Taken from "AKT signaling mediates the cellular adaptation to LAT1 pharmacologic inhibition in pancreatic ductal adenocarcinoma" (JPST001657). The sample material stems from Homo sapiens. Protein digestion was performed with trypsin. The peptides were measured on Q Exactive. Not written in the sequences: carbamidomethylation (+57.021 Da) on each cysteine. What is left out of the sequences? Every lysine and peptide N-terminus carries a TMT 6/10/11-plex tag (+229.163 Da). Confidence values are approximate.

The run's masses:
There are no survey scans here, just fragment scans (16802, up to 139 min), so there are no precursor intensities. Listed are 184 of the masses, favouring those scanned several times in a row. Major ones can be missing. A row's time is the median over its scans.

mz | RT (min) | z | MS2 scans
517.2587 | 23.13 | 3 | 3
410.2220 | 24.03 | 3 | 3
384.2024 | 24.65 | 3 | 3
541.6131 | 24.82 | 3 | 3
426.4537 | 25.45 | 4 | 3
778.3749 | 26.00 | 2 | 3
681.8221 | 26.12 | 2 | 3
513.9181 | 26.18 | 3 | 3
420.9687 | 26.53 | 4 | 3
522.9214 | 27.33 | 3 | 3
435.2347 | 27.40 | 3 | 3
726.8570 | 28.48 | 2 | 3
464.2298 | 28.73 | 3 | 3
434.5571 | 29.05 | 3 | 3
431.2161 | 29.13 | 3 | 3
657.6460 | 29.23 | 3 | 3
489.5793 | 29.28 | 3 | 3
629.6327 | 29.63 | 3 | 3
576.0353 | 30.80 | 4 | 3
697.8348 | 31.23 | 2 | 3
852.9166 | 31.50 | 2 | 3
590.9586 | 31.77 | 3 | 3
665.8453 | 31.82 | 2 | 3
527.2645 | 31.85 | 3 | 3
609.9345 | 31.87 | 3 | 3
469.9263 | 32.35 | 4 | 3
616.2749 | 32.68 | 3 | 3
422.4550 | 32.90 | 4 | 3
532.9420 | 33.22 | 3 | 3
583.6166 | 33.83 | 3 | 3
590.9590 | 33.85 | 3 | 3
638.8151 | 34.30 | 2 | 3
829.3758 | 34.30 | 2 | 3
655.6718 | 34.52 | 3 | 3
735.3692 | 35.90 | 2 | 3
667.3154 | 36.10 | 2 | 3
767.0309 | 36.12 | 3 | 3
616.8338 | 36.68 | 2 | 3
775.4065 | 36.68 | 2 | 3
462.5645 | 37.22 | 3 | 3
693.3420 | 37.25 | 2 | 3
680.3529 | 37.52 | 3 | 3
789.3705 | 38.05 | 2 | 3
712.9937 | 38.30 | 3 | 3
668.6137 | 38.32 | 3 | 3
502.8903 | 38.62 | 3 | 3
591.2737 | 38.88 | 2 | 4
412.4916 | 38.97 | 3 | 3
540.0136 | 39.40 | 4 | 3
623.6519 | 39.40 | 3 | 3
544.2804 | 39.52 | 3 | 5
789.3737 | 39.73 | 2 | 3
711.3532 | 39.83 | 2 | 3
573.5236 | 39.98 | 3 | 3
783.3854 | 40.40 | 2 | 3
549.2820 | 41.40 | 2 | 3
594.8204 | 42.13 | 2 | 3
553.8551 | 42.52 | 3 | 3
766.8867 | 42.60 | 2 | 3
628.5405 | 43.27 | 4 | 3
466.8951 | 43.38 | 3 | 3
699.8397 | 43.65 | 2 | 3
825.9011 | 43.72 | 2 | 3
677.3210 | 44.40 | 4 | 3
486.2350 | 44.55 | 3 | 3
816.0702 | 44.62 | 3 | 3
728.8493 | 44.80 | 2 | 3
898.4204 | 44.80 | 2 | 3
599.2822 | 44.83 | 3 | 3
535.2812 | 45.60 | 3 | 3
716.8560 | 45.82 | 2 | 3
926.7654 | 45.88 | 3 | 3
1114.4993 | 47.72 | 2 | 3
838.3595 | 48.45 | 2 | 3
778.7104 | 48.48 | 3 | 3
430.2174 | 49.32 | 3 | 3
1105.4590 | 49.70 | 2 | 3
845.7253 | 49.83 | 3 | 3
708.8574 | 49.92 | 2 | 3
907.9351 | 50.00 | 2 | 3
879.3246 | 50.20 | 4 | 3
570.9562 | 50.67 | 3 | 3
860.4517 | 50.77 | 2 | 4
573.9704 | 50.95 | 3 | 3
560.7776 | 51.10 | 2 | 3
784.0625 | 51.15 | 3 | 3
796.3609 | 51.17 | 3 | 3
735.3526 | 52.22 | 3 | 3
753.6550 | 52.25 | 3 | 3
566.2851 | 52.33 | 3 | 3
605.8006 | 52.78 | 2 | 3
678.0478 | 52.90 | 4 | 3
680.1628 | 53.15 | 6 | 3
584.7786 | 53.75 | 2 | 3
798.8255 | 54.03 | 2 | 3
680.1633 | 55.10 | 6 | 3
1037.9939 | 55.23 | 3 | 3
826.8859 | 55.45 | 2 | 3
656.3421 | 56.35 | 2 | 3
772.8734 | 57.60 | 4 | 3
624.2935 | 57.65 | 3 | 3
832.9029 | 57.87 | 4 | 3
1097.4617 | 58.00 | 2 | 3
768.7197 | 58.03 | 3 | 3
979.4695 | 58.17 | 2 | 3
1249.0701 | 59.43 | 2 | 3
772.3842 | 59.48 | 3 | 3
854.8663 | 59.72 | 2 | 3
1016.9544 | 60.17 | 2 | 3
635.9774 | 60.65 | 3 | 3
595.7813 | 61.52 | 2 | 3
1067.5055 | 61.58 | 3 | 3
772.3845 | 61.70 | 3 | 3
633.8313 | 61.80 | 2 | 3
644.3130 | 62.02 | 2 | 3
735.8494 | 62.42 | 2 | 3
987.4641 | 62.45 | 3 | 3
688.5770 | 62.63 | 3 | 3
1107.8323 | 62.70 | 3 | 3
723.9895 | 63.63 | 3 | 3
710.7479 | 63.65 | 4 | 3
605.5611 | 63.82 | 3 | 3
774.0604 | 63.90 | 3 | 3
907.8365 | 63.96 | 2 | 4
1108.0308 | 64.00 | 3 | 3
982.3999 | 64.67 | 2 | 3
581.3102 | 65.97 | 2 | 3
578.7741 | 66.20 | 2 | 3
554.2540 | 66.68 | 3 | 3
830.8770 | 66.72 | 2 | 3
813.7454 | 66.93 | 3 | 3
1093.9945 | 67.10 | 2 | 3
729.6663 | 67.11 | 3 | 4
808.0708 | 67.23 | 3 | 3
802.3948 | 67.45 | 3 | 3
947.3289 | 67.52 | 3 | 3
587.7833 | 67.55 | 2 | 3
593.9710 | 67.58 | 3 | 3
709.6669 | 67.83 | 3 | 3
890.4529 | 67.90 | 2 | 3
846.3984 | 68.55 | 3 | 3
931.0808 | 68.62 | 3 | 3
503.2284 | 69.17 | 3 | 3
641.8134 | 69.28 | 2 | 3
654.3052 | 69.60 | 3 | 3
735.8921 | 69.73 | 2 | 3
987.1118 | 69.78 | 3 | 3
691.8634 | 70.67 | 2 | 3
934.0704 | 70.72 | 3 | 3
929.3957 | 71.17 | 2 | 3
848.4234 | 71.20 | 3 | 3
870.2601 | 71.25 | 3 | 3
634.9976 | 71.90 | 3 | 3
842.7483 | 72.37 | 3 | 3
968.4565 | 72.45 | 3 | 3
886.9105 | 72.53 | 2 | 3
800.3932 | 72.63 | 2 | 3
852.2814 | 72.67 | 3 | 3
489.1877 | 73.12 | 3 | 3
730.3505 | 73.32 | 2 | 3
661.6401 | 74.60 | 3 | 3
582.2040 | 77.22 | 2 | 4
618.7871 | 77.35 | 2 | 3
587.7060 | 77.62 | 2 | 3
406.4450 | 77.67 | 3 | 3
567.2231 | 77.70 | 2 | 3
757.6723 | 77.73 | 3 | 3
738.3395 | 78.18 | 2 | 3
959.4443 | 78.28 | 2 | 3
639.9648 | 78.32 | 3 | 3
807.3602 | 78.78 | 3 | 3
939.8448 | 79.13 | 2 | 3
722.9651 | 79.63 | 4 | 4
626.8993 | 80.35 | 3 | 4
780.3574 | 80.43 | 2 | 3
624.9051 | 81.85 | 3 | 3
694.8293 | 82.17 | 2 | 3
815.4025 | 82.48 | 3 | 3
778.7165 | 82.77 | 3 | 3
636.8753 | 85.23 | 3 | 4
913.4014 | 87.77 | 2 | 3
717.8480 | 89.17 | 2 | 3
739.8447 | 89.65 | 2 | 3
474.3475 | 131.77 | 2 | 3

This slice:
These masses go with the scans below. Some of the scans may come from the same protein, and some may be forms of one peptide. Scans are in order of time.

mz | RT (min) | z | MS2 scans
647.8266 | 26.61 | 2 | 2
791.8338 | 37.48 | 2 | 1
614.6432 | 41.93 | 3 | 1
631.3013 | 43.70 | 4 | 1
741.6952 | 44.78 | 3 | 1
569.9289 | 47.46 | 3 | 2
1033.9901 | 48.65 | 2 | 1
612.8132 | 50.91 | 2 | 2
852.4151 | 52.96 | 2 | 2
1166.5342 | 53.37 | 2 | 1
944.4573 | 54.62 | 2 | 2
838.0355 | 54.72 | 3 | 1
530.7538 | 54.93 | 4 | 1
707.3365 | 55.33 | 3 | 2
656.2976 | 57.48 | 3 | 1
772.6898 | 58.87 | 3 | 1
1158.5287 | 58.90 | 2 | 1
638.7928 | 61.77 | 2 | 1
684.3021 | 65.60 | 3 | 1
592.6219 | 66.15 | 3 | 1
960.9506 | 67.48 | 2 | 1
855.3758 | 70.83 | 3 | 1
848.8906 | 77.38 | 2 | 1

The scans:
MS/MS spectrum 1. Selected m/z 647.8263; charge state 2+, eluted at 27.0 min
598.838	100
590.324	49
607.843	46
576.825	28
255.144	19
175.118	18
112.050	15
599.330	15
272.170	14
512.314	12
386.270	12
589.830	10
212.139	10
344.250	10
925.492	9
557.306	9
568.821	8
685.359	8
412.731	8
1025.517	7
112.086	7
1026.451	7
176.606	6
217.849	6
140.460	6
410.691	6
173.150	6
Assignment: RGS(ph)QPSTPR (98%)
Source protein: RNA-binding E3 ubiquitin-protein ligase MEX3C (MEX3C, Q5U5Q3)
Peak assignments: 598.838 = p-98(2+), 255.144 = y2-17, 175.118 = y1, 272.170 = y2, 512.314 = b3-98, 386.270 = b1, 925.492 = b7-98, 557.306 = y5, 685.359 = y6, 412.731 = b6-98(2+), 112.086 = Imm-R-17

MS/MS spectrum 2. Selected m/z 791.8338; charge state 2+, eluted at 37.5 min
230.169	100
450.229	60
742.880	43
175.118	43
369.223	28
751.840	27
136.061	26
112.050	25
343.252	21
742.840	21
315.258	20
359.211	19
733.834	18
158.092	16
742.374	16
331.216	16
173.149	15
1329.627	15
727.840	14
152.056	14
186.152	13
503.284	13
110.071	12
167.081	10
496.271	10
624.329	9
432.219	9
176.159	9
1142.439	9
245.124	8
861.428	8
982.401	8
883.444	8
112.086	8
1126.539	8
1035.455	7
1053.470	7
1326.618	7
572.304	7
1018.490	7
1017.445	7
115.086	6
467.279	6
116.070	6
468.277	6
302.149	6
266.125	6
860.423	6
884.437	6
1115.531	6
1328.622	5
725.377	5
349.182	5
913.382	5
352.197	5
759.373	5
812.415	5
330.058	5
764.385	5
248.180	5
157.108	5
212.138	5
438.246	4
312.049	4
Assignment: LCS(ph)SSSSDTSSR (90%)
Source protein: Zinc finger C3HC-type protein 1 (ZC3HC1, Q86WB0)
Peak assignments: 230.169 = tag ion, 450.229 = y4, 175.118 = y1, 343.252 = b1, 742.840 = p-98(2+), 315.258 = a1, 158.092 = y1-17, 503.284 = b2, 432.219 = y4-18, 1142.439 = y11-98, 245.124 = y2-17, 982.401 = y10-98, 112.086 = Imm-R-17, 1035.455 = b8-98, 572.304 = b3-98, 349.182 = y3, 913.382 = y9, 157.108 = y1-18

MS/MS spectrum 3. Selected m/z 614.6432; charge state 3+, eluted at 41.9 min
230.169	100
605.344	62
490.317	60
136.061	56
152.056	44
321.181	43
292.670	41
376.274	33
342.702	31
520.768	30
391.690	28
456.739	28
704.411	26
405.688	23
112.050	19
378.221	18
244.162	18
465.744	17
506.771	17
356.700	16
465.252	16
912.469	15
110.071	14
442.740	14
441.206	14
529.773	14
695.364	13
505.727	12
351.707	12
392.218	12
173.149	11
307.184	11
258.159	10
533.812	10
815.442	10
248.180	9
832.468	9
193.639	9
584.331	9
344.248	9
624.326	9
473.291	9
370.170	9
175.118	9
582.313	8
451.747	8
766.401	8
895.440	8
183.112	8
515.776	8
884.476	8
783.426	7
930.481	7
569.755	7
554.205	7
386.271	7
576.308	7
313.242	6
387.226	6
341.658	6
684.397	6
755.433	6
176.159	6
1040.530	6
Assignment: RES(ph)GAAEQVDNK (99%)
Source protein: Isoform 4 of Rabankyrin-5 (ANKFY1, Q9P2R3-4) (or a close relative)
Peak assignments: 230.169 = tag ion, 605.344 = y3, 490.317 = y2, 321.181 = b4-98(2+), 292.670 = b3-98(2+), 376.274 = y1, 520.768 = b8-98(2+), 456.739 = b7-98(2+), 704.411 = y4, 405.688 = b5(2+), 356.700 = b5-98(2+), 912.469 = b7-98, 441.206 = b6(2+), 505.727 = b7(2+), 392.218 = b6-98(2+), 258.159 = b2(2+), 815.442 = y5-17, 832.468 = y5, 193.639 = b1(2+), 584.331 = b3-98, 473.291 = y2-17, 370.170 = b4(2+), 783.426 = b6-98, 569.755 = b8(2+), 386.271 = b1, 341.658 = b3(2+), 1040.530 = b8-98

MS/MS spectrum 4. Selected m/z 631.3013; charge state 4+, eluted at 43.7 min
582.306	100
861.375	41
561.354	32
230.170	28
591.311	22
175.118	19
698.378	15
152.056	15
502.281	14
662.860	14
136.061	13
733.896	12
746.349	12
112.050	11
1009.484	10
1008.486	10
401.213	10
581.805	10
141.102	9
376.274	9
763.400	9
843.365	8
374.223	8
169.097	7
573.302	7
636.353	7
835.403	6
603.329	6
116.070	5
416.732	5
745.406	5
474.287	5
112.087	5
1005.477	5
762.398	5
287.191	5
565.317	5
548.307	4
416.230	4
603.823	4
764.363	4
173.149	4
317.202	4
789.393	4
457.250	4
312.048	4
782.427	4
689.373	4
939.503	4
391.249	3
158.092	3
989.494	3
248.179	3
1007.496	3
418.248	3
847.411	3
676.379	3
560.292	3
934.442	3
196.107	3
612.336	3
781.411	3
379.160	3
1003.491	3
Assignment: GSQEDDPAAT(ph)QRPPSN(deam)GGAK (90%)
Source protein: Transcription factor 20 (TCF20, Q9UGU0)
Peak assignments: 861.375 = b6, 561.354 = y4, 230.170 = tag ion, 698.378 = y12-98(2+), 502.281 = b3, 662.860 = y11-98(2+), 733.896 = y13-98(2+), 746.349 = b5, 376.274 = y1, 843.365 = b6-18, 374.223 = b2, 745.406 = y6-18, 474.287 = a3, 112.087 = Imm-R-17, 287.191 = b1, 548.307 = y9-18(2+), 782.427 = y14-98(2+), 939.503 = y8-18, 676.379 = y5, 612.336 = y10-18(2+)

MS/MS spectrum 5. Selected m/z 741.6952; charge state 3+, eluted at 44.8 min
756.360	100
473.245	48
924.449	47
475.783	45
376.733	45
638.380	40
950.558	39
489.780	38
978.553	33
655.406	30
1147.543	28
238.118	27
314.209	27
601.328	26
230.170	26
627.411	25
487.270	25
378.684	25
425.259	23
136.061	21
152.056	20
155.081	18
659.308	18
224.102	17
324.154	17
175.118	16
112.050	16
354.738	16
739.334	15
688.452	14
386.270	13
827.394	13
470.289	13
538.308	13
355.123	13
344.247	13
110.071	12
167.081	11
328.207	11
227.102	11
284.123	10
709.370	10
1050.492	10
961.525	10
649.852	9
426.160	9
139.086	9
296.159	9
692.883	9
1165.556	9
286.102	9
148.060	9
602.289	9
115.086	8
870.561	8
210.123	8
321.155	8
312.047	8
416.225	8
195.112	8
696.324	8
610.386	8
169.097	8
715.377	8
Assignment: RTPAPPEPGS(ph)PAPGEGPSGR (99%)
Source protein: TCF3 fusion partner (TFPT, P0C1Z6)
Peak assignments: 756.360 = y8, 473.245 = y5, 924.449 = y10, 376.733 = b5(2+), 638.380 = b4-17, 950.558 = a7, 489.780 = b7(2+), 978.553 = b7, 655.406 = b4, 1147.543 = y13-98, 601.328 = b10-98(2+), 230.170 = tag ion, 627.411 = a4, 378.684 = y8(2+), 425.259 = b6(2+), 155.081 = int PG, 659.308 = y7, 324.154 = int PPE, 175.118 = y1, 739.334 = y8-17, 386.270 = b1, 827.394 = y9, 470.289 = b2-17, 538.308 = b8(2+), 328.207 = b4(2+), 227.102 = int PE, 284.123 = int EPG, 1050.492 = y12-98, 961.525 = b7-17, 649.852 = b11-98(2+), 602.289 = y6, 321.155 = y7-18(2+), 416.225 = y4, 195.112 = int PP, 169.097 = int PA

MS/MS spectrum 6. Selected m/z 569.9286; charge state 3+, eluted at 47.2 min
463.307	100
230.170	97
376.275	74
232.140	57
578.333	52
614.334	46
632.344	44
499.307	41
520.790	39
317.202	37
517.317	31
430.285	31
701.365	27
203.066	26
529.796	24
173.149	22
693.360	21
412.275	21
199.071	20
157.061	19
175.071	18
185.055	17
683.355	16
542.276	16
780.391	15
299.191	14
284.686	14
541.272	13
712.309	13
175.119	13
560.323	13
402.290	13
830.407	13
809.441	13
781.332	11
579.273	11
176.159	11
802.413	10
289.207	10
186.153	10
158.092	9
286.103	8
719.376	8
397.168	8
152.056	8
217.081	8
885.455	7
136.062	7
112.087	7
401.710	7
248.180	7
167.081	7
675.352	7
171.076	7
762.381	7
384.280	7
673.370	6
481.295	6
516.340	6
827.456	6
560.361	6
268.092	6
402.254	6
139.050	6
Assignment: SLSDS(ph)ESDDSK (35%); alternatively SLS(ph)DSESDDSK (30%); alternatively SLSDSES(ph)DDSK (25%); alternatively S(ph)LSDSESDDSK (5%)
The doubt is over which residue is modified.
Source protein: Chromobox protein homolog 3 (CBX3, Q13185)
Peak assignments for the first candidate: 463.307 = y2, 230.170 = tag ion, 376.275 = y1, 578.333 = y3, 614.334 = b4-18, 632.344 = b4, 499.307 = b3-18, 317.202 = b1, 517.317 = b3, 430.285 = b2, 701.365 = b5-98, 203.066 = int SD, 693.360 = y4, 412.275 = b2-18, 199.071 = int ES-18, 175.071 = int SD-28, 185.055 = int SD-18, 780.391 = y5, 560.323 = y3-18, 402.290 = a2, 830.407 = b6-98, 781.332 = b5-18, 289.207 = a1, 217.081 = int ES, 675.352 = y4-18, 762.381 = y5-18

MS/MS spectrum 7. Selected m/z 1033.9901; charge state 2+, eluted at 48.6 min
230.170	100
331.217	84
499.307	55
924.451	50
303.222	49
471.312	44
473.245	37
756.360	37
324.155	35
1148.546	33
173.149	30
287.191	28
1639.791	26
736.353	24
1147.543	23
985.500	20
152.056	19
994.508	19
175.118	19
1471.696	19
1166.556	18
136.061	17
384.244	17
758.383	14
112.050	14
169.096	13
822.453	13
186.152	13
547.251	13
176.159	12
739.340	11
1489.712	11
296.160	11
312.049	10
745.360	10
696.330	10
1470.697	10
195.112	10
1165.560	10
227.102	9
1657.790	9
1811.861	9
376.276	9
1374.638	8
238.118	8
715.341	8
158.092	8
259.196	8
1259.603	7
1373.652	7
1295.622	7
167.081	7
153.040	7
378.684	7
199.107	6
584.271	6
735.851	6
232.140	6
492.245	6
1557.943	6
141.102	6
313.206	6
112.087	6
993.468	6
Relative to scan 5, this peptide measures about 156.10 Da lighter. Recurring here: that scan's y1, y5, y8 and y10. Shifted by that mass: that scan's b4 to 499.307 (b3 here), b7 to 822.453 (b6 here).
Assignment: TPAPPEPGS(ph)PAPGEGPSGR (99%)
Source protein: TCF3 fusion partner (TFPT, P0C1Z6)
Peak assignments: 230.170 = tag ion, 331.217 = b1, 499.307 = b3, 924.451 = y10, 303.222 = a1, 471.312 = a3, 473.245 = y5, 756.360 = y8, 324.155 = int PPE, 1147.543 = y13-98, 175.118 = y1, 169.096 = int PA, 822.453 = b6, 739.340 = y8-17, 1470.697 = y16-98, 195.112 = int PP, 227.102 = int PE, 158.092 = y1-17, 1373.652 = y15-98, 199.107 = int PE-28, 584.271 = y6-18, 735.851 = y16-98(2+), 232.140 = y2, 492.245 = int PAPPE, 141.102 = int PA-28, 112.087 = Imm-R-17, 993.468 = y11-98

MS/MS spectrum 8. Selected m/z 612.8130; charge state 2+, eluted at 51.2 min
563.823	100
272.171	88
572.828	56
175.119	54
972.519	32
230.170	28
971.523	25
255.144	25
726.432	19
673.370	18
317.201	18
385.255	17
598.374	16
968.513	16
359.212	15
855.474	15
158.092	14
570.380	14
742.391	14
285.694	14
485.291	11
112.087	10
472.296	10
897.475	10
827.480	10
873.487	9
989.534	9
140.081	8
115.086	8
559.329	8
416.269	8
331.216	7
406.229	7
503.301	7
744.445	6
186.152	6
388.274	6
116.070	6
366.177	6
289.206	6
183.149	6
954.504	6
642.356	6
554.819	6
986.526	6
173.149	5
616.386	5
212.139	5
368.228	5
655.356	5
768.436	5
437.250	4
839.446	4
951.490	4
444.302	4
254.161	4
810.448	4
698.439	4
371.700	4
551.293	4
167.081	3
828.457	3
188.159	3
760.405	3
Assignment: SVS(ph)LQEPR (98%)
Source protein: Inactive rhomboid protein 2 (RHBDF2, Q6PJF5)
Peak assignments: 563.823 = p-98(2+), 272.171 = y2, 175.119 = y1, 230.170 = tag ion, 255.144 = y2-17, 726.432 = b5-98, 317.201 = b1, 598.374 = b4-98, 855.474 = b6-98, 158.092 = y1-17, 485.291 = b3-98, 112.087 = Imm-R-17, 416.269 = b2, 388.274 = a2, 289.206 = a1, 642.356 = y5, 254.161 = y2-18, 810.448 = y7-98

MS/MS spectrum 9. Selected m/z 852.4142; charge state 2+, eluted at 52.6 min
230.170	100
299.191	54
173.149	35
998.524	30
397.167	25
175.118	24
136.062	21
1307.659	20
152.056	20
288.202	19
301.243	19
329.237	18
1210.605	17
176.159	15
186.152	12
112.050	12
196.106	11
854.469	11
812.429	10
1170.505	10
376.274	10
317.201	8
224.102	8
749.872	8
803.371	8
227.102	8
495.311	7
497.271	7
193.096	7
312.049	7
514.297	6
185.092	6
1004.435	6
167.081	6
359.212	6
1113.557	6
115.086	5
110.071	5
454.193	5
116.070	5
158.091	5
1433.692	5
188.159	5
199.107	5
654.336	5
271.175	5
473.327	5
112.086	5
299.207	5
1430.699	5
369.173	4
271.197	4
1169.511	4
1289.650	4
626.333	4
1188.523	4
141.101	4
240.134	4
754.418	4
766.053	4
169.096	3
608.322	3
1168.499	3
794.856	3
Assignment: S(ph)PPDGSPAATPEIR (99%)
Source protein: Myc box-dependent-interacting protein 1 (BIN1, O00499)
Peak assignments: 230.170 = tag ion, 998.524 = y10, 397.167 = b1, 175.118 = y1, 1307.659 = y13, 288.202 = y2, 1210.605 = y12, 854.469 = y8, 497.271 = y4-17, 514.297 = y4, 1113.557 = y11, 454.193 = int PPDGS, 158.091 = y1-17, 654.336 = y13(2+), 271.175 = y2-17, 112.086 = Imm-R-17, 369.173 = a1, 1289.650 = y13-18, 240.134 = int PAA, 608.322 = b4-98

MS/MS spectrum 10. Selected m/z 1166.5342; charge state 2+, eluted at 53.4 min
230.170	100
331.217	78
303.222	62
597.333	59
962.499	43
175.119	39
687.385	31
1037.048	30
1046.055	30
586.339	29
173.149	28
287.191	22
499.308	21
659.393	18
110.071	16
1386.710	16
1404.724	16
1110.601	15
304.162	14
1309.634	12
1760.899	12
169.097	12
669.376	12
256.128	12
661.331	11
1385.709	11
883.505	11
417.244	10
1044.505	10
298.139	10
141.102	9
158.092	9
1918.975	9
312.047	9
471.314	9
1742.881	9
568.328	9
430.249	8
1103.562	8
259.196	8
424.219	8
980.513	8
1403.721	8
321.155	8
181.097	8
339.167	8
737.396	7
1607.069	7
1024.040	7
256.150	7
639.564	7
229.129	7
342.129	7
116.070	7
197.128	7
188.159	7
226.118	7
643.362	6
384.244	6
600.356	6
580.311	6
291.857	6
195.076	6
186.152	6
Assignment: TPASTPVSGT(ph)PQAS(ph)PM(ox)IER (55%); alternatively TPASTPVS(ph)GTPQAS(ph)PM(ox)IER (25%); alternatively TPASTPVS(ph)GT(ph)PQASPM(ox)IER (15%)
The doubt is over which residue is modified.
Source protein: BAR/IMD domain-containing adapter protein 2-like 1 (BAIAP2L1, Q9UHR4)
Peak assignments for the first candidate: 230.170 = tag ion, 331.217 = b1, 303.222 = a1, 597.333 = y5-64, 175.119 = y1, 687.385 = b5, 586.339 = b4, 499.308 = b3, 659.393 = a5, 1110.601 = b10-98, 304.162 = y2, 669.376 = b5-18, 256.128 = int PAS, 661.331 = y5, 883.505 = b7, 417.244 = y3, 158.092 = y1-17, 471.314 = a3, 568.328 = b4-18

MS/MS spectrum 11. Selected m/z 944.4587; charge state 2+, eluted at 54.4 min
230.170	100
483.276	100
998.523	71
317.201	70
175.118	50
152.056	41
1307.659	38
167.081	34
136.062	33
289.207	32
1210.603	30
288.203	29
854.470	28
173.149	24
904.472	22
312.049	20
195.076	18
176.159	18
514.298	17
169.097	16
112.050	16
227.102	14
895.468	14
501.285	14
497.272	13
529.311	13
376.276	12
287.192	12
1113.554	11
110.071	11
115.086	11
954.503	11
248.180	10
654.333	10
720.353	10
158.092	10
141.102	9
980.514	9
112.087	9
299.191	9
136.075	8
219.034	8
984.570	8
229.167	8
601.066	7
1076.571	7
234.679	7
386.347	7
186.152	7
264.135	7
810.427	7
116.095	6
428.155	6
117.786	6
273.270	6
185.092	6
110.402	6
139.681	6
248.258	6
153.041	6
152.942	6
Relative to scan 9, the neutral mass is about 184.09 Da heavier. Shared peaks include that scan's y2, y4, y8, y10, y11, y12, y13 and y13(2+).
Assignment: SPS(ph)PPDGSPAATPEIR (98%)
Source protein: Myc box-dependent-interacting protein 1 (BIN1, O00499)
Peak assignments: 230.170 = tag ion, 483.276 = b3-98, 998.523 = y10, 317.201 = b1, 175.118 = y1, 1307.659 = y13, 167.081 = int SP-18, 289.207 = a1, 1210.603 = y12, 288.203 = y2, 854.470 = y8, 514.298 = y4, 169.097 = int PA, 227.102 = int PE, 895.468 = p-98(2+), 497.272 = y4-17, 1113.554 = y11, 654.333 = y13(2+), 158.092 = y1-17, 141.102 = int PA-28, 980.514 = y10-18, 112.087 = Imm-R-17, 185.092 = int SP

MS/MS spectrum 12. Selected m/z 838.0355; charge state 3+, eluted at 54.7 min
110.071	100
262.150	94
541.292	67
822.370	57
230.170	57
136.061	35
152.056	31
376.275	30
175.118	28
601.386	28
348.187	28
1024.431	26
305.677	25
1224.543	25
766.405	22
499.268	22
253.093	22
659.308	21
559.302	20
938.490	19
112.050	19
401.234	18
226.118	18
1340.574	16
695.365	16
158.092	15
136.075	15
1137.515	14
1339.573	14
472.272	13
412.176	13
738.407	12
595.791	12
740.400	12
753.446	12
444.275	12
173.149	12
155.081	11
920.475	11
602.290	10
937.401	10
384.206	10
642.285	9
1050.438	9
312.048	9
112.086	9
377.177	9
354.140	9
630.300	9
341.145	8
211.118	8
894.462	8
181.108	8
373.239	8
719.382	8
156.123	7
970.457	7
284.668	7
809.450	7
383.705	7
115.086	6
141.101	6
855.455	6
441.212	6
Assignment: GNAS(ph)PGAATHDSLSDYGPQDSR (98%)
Source protein: Transcription factor 20 (TCF20, Q9UGU0)
Peak assignments: 110.071 = Imm-H, 262.150 = y2, 541.292 = b4-98, 822.370 = y7, 230.170 = tag ion, 175.118 = y1, 1024.431 = y9, 1224.543 = y11, 766.405 = b7-98, 253.093 = int HD, 659.308 = y6, 938.490 = b9-98, 401.234 = b2, 226.118 = int PQ, 1340.574 = y12 isotope, 695.365 = b6-98, 158.092 = y1-17, 136.075 = Imm-Y, 1137.515 = y10, 1339.573 = y12, 472.272 = b3, 595.791 = b11-98(2+), 444.275 = a3, 155.081 = int PG, 602.290 = y5, 937.401 = y8, 384.206 = b2-17, 642.285 = y6-17, 112.086 = Imm-R-17, 377.177 = y3, 354.140 = int THD, 341.145 = int PQD, 373.239 = a2

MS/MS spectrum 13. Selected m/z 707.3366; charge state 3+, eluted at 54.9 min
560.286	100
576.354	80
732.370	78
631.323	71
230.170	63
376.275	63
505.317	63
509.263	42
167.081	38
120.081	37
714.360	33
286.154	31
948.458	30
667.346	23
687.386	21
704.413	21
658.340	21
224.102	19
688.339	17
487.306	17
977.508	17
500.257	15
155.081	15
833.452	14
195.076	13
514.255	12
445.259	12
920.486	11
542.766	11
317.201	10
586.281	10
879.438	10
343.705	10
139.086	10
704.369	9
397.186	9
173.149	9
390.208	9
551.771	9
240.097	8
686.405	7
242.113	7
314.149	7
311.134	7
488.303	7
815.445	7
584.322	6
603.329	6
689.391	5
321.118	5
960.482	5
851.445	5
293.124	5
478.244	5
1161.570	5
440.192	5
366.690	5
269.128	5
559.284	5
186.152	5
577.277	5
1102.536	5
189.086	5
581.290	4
Assignment: SQDATFS(ph)PGSEQAEK (99%)
Source protein: Zinc finger C3HC-type protein 1 (ZC3HC1, Q86WB0)
Peak assignments: 560.286 = b3, 576.354 = y3, 732.370 = b5, 631.323 = b4, 230.170 = tag ion, 376.275 = y1, 505.317 = y2, 120.081 = Imm-F, 714.360 = b5-18, 948.458 = b7-98, 687.386 = y4-17, 704.413 = y4, 224.102 = int PGS-18, 487.306 = y2-18, 977.508 = y7, 155.081 = int PG, 833.452 = y5, 445.259 = b2, 920.486 = y6, 317.201 = b1, 879.438 = b6, 343.705 = y4-18(2+), 686.405 = y4-18, 242.113 = int PGS, 815.445 = y5-18, 603.329 = a4, 960.482 = y7-17, 851.445 = a6, 1102.536 = b9-98

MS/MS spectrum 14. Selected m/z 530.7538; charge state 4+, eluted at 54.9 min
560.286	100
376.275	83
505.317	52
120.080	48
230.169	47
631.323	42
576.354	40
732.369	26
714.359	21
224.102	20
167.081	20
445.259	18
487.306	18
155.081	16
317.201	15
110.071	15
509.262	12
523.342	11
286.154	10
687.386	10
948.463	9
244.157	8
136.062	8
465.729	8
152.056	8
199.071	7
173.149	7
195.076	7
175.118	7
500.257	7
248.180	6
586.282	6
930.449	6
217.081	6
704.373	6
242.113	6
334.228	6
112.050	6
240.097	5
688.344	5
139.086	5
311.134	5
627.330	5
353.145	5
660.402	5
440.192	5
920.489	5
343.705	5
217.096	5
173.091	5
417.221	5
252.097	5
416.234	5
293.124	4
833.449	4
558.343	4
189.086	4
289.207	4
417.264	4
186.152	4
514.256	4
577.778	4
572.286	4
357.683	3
The same neutral mass as scan 13, in a different charge state and at about the same time. Recurring here: scan 13's b3, b4, b5, y1, y2, y3, y5 and y6.
Assignment: SQDATFS(ph)PGSEQAEK (95%)
Source protein: Zinc finger C3HC-type protein 1 (ZC3HC1, Q86WB0)
Peak assignments: 560.286 = b3, 376.275 = y1, 505.317 = y2, 120.080 = Imm-F, 230.169 = tag ion, 631.323 = b4, 576.354 = y3, 732.369 = b5, 714.359 = b5-18, 224.102 = int PGS-18, 445.259 = b2, 487.306 = y2-18, 155.081 = int PG, 317.201 = b1, 687.386 = y4-17, 948.463 = b7-98, 244.157 = y2-18(2+), 199.071 = int SE-18, 217.081 = int SE, 704.373 = a5, 242.113 = int PGS, 920.489 = y6, 343.705 = y4-18(2+), 173.091 = int AT, 833.449 = y5, 558.343 = y3-18, 189.086 = int SE-28, 289.207 = a1, 417.264 = a2

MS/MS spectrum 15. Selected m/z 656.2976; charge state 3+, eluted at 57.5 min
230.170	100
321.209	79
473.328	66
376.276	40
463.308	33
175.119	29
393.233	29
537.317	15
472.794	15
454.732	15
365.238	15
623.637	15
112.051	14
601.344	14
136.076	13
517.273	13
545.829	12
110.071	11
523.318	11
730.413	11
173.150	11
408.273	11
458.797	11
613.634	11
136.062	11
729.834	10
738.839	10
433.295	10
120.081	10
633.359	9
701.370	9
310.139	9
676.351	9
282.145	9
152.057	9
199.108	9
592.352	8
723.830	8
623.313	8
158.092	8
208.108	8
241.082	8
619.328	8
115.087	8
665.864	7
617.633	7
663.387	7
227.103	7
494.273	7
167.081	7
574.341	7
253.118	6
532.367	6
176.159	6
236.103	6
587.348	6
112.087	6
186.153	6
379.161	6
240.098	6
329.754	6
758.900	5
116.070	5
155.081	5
Assignment: YPEGS(ph)SEEREAFTR (55%); alternatively YPEGSS(ph)EEREAFTR (45%)
The doubt is over which residue is modified.
Source protein: Protein-glutamine gamma-glutamyltransferase 2 (TGM2, P21980)
Peak assignments for the first candidate: 230.170 = tag ion, 175.119 = y1, 393.233 = b1, 454.732 = y7(2+), 365.238 = a1, 623.637 = p-98(3+), 136.076 = Imm-Y, 738.839 = y13-98(2+), 120.081 = Imm-F, 676.351 = b4, 623.313 = y5, 158.092 = y1-17, 619.328 = b3, 494.273 = y4, 112.087 = Imm-R-17

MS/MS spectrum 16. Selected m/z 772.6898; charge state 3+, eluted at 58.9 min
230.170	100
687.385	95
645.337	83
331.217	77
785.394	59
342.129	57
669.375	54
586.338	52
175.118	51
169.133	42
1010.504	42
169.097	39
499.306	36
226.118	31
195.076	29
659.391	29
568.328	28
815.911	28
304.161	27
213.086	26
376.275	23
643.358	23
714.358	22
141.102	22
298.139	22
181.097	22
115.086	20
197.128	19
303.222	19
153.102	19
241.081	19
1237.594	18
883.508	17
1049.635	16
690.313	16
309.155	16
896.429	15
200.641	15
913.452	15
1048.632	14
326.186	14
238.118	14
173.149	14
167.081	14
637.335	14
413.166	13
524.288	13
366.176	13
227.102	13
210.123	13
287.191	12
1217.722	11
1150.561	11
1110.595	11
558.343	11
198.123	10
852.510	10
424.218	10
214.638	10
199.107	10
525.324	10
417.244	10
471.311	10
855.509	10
Assignment: TPASTPVSGT(ph)PQAS(ph)PMIER (65%); alternatively TPASTPVS(ph)GTPQAS(ph)PMIER (30%)
The doubt is over which residue is modified.
Source protein: BAR/IMD domain-containing adapter protein 2-like 1 (BAIAP2L1, Q9UHR4)
Peak assignments for the first candidate: 230.170 = tag ion, 687.385 = b5, 645.337 = y5, 331.217 = b1, 785.394 = y7-98, 669.375 = b5-18, 586.338 = b4, 175.118 = y1, 169.133 = int PV-28, 1010.504 = y9-98, 169.097 = int PA, 499.306 = b3, 226.118 = int PQ, 659.391 = a5, 568.328 = b4-18, 304.161 = y2, 714.358 = y6-98, 141.102 = int PA-28, 181.097 = int TP-18, 197.128 = int PV, 303.222 = a1, 883.508 = b7, 913.452 = y8-98, 1110.595 = b10-98, 558.343 = a4, 198.123 = int PQ-28, 199.107 = int TP, 417.244 = y3, 471.311 = a3, 855.509 = a7

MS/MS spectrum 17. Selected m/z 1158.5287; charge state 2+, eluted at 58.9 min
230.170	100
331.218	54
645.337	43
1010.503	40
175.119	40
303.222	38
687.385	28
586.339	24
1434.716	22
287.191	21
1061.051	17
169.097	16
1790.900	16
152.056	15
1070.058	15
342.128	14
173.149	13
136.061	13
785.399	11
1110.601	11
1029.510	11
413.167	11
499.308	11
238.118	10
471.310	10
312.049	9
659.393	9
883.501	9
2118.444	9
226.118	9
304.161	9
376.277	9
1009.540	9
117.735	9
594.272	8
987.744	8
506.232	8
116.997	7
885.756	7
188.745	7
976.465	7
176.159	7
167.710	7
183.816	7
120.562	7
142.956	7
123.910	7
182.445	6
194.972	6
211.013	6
Assignment: TPASTPVSGT(ph)PQAS(ph)PMIER (65%); alternatively TPASTPVS(ph)GTPQAS(ph)PMIER (35%)
The doubt is over which residue is modified.
Source protein: BAR/IMD domain-containing adapter protein 2-like 1 (BAIAP2L1, Q9UHR4)
Peak assignments for the first candidate: 230.170 = tag ion, 331.218 = b1, 645.337 = y5, 1010.503 = y9-98, 175.119 = y1, 303.222 = a1, 687.385 = b5, 586.339 = b4, 169.097 = int PA, 785.399 = y7-98, 1110.601 = b10-98, 499.308 = b3, 471.310 = a3, 659.393 = a5, 883.501 = b7, 226.118 = int PQ, 304.161 = y2

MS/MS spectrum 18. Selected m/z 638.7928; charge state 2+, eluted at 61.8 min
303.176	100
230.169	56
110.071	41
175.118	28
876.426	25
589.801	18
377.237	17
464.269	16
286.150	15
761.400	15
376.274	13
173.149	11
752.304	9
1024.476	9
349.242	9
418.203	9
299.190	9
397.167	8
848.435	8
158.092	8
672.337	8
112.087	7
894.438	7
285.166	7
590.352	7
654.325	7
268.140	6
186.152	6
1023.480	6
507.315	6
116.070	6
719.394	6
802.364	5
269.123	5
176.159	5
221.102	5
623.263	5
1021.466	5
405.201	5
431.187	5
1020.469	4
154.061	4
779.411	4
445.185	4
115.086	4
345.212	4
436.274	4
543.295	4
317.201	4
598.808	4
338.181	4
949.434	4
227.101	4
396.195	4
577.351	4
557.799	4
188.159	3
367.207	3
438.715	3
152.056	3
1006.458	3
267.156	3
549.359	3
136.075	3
Assignment: FSLS(ph)DDQR (99%)
Source protein: Ankyrin repeat domain-containing protein 11 (ANKRD11, Q6UB99)
Peak assignments: 303.176 = y2, 230.169 = tag ion, 175.118 = y1, 876.426 = b6-98, 589.801 = p-98(2+), 377.237 = b1, 464.269 = b2, 286.150 = y2-17, 761.400 = b5-98, 349.242 = a1, 418.203 = y3, 158.092 = y1-17, 112.087 = Imm-R-17, 285.166 = y2-18, 802.364 = y7-98, 436.274 = a2, 577.351 = b3, 549.359 = a3

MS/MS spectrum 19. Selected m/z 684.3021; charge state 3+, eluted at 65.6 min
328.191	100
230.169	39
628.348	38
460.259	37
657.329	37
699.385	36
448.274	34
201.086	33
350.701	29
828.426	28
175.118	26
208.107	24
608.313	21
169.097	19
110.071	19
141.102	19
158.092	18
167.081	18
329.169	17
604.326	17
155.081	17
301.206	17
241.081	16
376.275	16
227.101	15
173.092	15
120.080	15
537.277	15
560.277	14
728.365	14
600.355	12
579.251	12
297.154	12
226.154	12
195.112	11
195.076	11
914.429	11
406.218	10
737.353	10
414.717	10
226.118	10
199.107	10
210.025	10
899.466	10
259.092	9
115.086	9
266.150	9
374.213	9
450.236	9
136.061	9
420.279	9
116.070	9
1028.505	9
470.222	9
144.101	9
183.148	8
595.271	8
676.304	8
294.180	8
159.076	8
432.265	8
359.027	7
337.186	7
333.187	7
Assignment: AFSS(ph)PQEEEEAGFTGR (80%); alternatively AFS(ph)SPQEEEEAGFTGR (20%)
The doubt is over which residue is modified.
Source protein: Elongin-A (ELOA, Q14241)
Peak assignments for the first candidate: 230.169 = tag ion, 448.274 = b2, 175.118 = y1, 608.313 = y6, 158.092 = y1-17, 604.326 = b4-98, 301.206 = b1, 120.080 = Imm-F, 537.277 = y5, 737.353 = y7, 420.279 = a2, 333.187 = y3

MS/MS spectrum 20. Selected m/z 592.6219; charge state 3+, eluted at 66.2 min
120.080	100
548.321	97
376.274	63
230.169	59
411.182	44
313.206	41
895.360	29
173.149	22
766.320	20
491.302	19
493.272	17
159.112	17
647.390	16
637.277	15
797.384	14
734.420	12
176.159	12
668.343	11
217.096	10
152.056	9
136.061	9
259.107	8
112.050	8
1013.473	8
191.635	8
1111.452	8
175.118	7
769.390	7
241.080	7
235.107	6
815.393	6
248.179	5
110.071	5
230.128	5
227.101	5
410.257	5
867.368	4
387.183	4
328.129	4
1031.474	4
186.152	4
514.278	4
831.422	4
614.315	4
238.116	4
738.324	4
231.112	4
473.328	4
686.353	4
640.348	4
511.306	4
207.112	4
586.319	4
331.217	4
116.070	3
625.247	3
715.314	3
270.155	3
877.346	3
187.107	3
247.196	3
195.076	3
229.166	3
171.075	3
Assignment: T(ph)PEEEFSVGDK (99%)
Source protein: Ankyrin repeat domain-containing protein 11 (ANKRD11, Q6UB99)
Peak assignments: 120.080 = Imm-F, 548.321 = y3, 376.274 = y1, 230.169 = tag ion, 411.182 = b1, 895.360 = b5, 766.320 = b4, 491.302 = y2, 159.112 = int SV-28, 647.390 = y4, 637.277 = b3, 797.384 = b5-98, 734.420 = y5, 668.343 = b4-98, 217.096 = int FS-18, 1111.452 = b7-18, 235.107 = int FS, 227.101 = int PE, 410.257 = b2-98, 867.368 = a5, 1031.474 = b7-98, 738.324 = a4, 207.112 = int FS-28, 877.346 = b5-18, 187.107 = int SV

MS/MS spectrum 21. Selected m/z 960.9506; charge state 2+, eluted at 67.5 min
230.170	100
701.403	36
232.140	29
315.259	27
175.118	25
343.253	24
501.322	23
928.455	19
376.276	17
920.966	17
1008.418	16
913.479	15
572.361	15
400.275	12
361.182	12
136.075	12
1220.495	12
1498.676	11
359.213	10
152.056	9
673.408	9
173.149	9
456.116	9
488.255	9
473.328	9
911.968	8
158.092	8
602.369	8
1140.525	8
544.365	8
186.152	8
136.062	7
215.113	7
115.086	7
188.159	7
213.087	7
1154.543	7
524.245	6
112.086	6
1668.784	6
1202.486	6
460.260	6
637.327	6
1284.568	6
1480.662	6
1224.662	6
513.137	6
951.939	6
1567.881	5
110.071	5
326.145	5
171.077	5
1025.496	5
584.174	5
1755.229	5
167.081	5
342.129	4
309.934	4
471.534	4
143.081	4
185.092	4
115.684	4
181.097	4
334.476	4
Assignment: IGTAEPDY(ph)GALYEGR (99%)
Source protein: 1-phosphatidylinositol 4,5-bisphosphate phosphodiesterase gamma-1 (PLCG1, P19174)
Peak assignments: 230.170 = tag ion, 701.403 = b5, 232.140 = y2, 315.259 = a1, 175.118 = y1, 343.253 = b1, 501.322 = b3, 1008.418 = y8, 913.479 = b7, 572.361 = b4, 400.275 = b2, 361.182 = y3, 136.075 = Imm-Y, 1220.495 = y10, 673.408 = a5, 456.116 = int PDY(ph), 473.328 = a3, 911.968 = p-98(2+), 158.092 = y1-17, 544.365 = a4, 215.113 = y2-17, 213.087 = int PD, 524.245 = y4, 112.086 = Imm-R-17, 1202.486 = y10-18, 637.327 = y5, 1284.568 = b10, 513.137 = int PDY(ph)G, 951.939 = p-18(2+), 584.174 = int PDY(ph)GA, 342.129 = int EPD, 185.092 = int PD-28

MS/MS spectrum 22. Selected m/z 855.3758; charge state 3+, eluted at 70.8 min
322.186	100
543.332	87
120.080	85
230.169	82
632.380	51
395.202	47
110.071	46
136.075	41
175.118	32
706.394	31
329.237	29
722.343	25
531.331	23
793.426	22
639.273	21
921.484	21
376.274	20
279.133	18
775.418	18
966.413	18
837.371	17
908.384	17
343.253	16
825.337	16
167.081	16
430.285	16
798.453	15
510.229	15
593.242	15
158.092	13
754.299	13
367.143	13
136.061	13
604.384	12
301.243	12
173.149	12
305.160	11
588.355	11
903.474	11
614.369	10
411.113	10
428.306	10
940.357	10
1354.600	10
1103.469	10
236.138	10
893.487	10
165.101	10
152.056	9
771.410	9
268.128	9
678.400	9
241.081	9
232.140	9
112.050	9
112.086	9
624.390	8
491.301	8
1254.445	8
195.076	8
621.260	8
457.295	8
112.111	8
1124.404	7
Assignment: LSTTPS(ph)PTSS(ph)LHEDGVEDFR (45%); alternatively LSTTPS(ph)PTS(ph)SLHEDGVEDFR (25%); alternatively LSTTPS(ph)PT(ph)SSLHEDGVEDFR (15%)
The doubt is over which residue is modified.
Source protein: TOX high mobility group box family member 4 (TOX4, O94842)
Peak assignments for the first candidate: 322.186 = y2, 120.080 = Imm-F, 230.169 = tag ion, 632.380 = b4, 110.071 = Imm-H, 175.118 = y1, 722.343 = y6, 531.331 = b3, 966.413 = y8, 837.371 = y7, 343.253 = b1, 430.285 = b2, 798.453 = b6-98, 158.092 = y1-17, 604.384 = a4, 305.160 = y2-17, 614.369 = b4-18, 1103.469 = y9, 112.086 = Imm-R-17

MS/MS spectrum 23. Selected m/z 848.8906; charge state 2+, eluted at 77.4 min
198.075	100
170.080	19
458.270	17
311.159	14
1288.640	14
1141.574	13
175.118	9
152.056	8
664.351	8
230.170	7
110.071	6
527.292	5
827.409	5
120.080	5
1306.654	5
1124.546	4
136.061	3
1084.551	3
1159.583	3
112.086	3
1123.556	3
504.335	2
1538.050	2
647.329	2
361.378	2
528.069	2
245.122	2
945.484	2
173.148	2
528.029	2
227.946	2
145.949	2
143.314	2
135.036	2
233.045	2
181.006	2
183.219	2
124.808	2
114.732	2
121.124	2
Assignment: no peptide assigned

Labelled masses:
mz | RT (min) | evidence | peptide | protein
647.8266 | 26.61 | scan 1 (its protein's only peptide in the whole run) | RGS(ph)QPSTPR | MEX3C (rests on one peptide)
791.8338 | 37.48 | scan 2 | LCS(ph)SSSSDTSSR | ZC3HC1
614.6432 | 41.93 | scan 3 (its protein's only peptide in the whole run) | RES(ph)GAAEQVDNK | ANKFY1 (or a close relative) (rests on one peptide)
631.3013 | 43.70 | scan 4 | GSQEDDPAAT(ph)QRPPSN(deam)GGAK | TCF20
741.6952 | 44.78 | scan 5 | RTPAPPEPGS(ph)PAPGEGPSGR | TFPT
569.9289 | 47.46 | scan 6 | SLSDS(ph)ESDDSK (site uncertain) | CBX3
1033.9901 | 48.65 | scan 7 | TPAPPEPGS(ph)PAPGEGPSGR | TFPT
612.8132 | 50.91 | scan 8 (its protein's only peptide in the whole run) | SVS(ph)LQEPR | RHBDF2 (rests on one peptide)
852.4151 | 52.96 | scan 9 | S(ph)PPDGSPAATPEIR | BIN1
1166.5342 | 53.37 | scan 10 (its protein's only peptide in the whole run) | TPASTPVSGT(ph)PQAS(ph)PM(ox)IER (site uncertain) | BAIAP2L1 (rests on one peptide)
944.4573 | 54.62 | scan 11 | SPS(ph)PPDGSPAATPEIR | BIN1
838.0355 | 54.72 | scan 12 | GNAS(ph)PGAATHDSLSDYGPQDSR | TCF20
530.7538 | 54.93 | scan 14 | SQDATFS(ph)PGSEQAEK | ZC3HC1
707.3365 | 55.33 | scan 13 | SQDATFS(ph)PGSEQAEK | ZC3HC1
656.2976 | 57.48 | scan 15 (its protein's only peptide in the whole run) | YPEGS(ph)SEEREAFTR (site uncertain) | TGM2 (rests on one peptide)
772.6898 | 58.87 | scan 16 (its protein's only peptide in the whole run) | TPASTPVSGT(ph)PQAS(ph)PMIER (site uncertain) | BAIAP2L1 (rests on one peptide)
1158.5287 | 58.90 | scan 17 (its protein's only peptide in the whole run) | TPASTPVSGT(ph)PQAS(ph)PMIER (site uncertain) | BAIAP2L1 (rests on one peptide)
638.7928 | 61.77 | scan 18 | FSLS(ph)DDQR | ANKRD11
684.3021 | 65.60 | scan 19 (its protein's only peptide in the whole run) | AFSS(ph)PQEEEEAGFTGR (site uncertain) | ELOA (rests on one peptide)
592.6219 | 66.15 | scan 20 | T(ph)PEEEFSVGDK | ANKRD11
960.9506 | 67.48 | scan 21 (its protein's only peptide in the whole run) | IGTAEPDY(ph)GALYEGR | PLCG1 (rests on one peptide)
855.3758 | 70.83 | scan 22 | LSTTPS(ph)PTSS(ph)LHEDGVEDFR (site uncertain) | TOX4
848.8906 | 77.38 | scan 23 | unknown | -

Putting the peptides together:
- Scans 2, 13 and 14: 2 peptides of Zinc finger C3HC-type protein 1 (ZC3HC1, Q86WB0). These scans cover residues 329-343 and 405-416 of its 502 residues.
- Scans 4 and 12: 2 peptides of Transcription factor 20 (TCF20, Q9UGU0). These scans cover residues 626-645 and 963-984 of its 1960 residues.
- Scans 5 and 7: 2 peptides of TCF3 fusion partner (TFPT, P0C1Z6). These scans cover residues 171-190 of its 253 residues.
- Scans 9 and 11: 2 peptides of Myc box-dependent-interacting protein 1 (BIN1, O00499). These scans cover residues 296-311 of its 593 residues.
- Scans 18 and 20: 2 peptides of Ankyrin repeat domain-containing protein 11 (ANKRD11, Q6UB99). These scans cover residues 831-838 and 1798-1808 of its 2663 residues.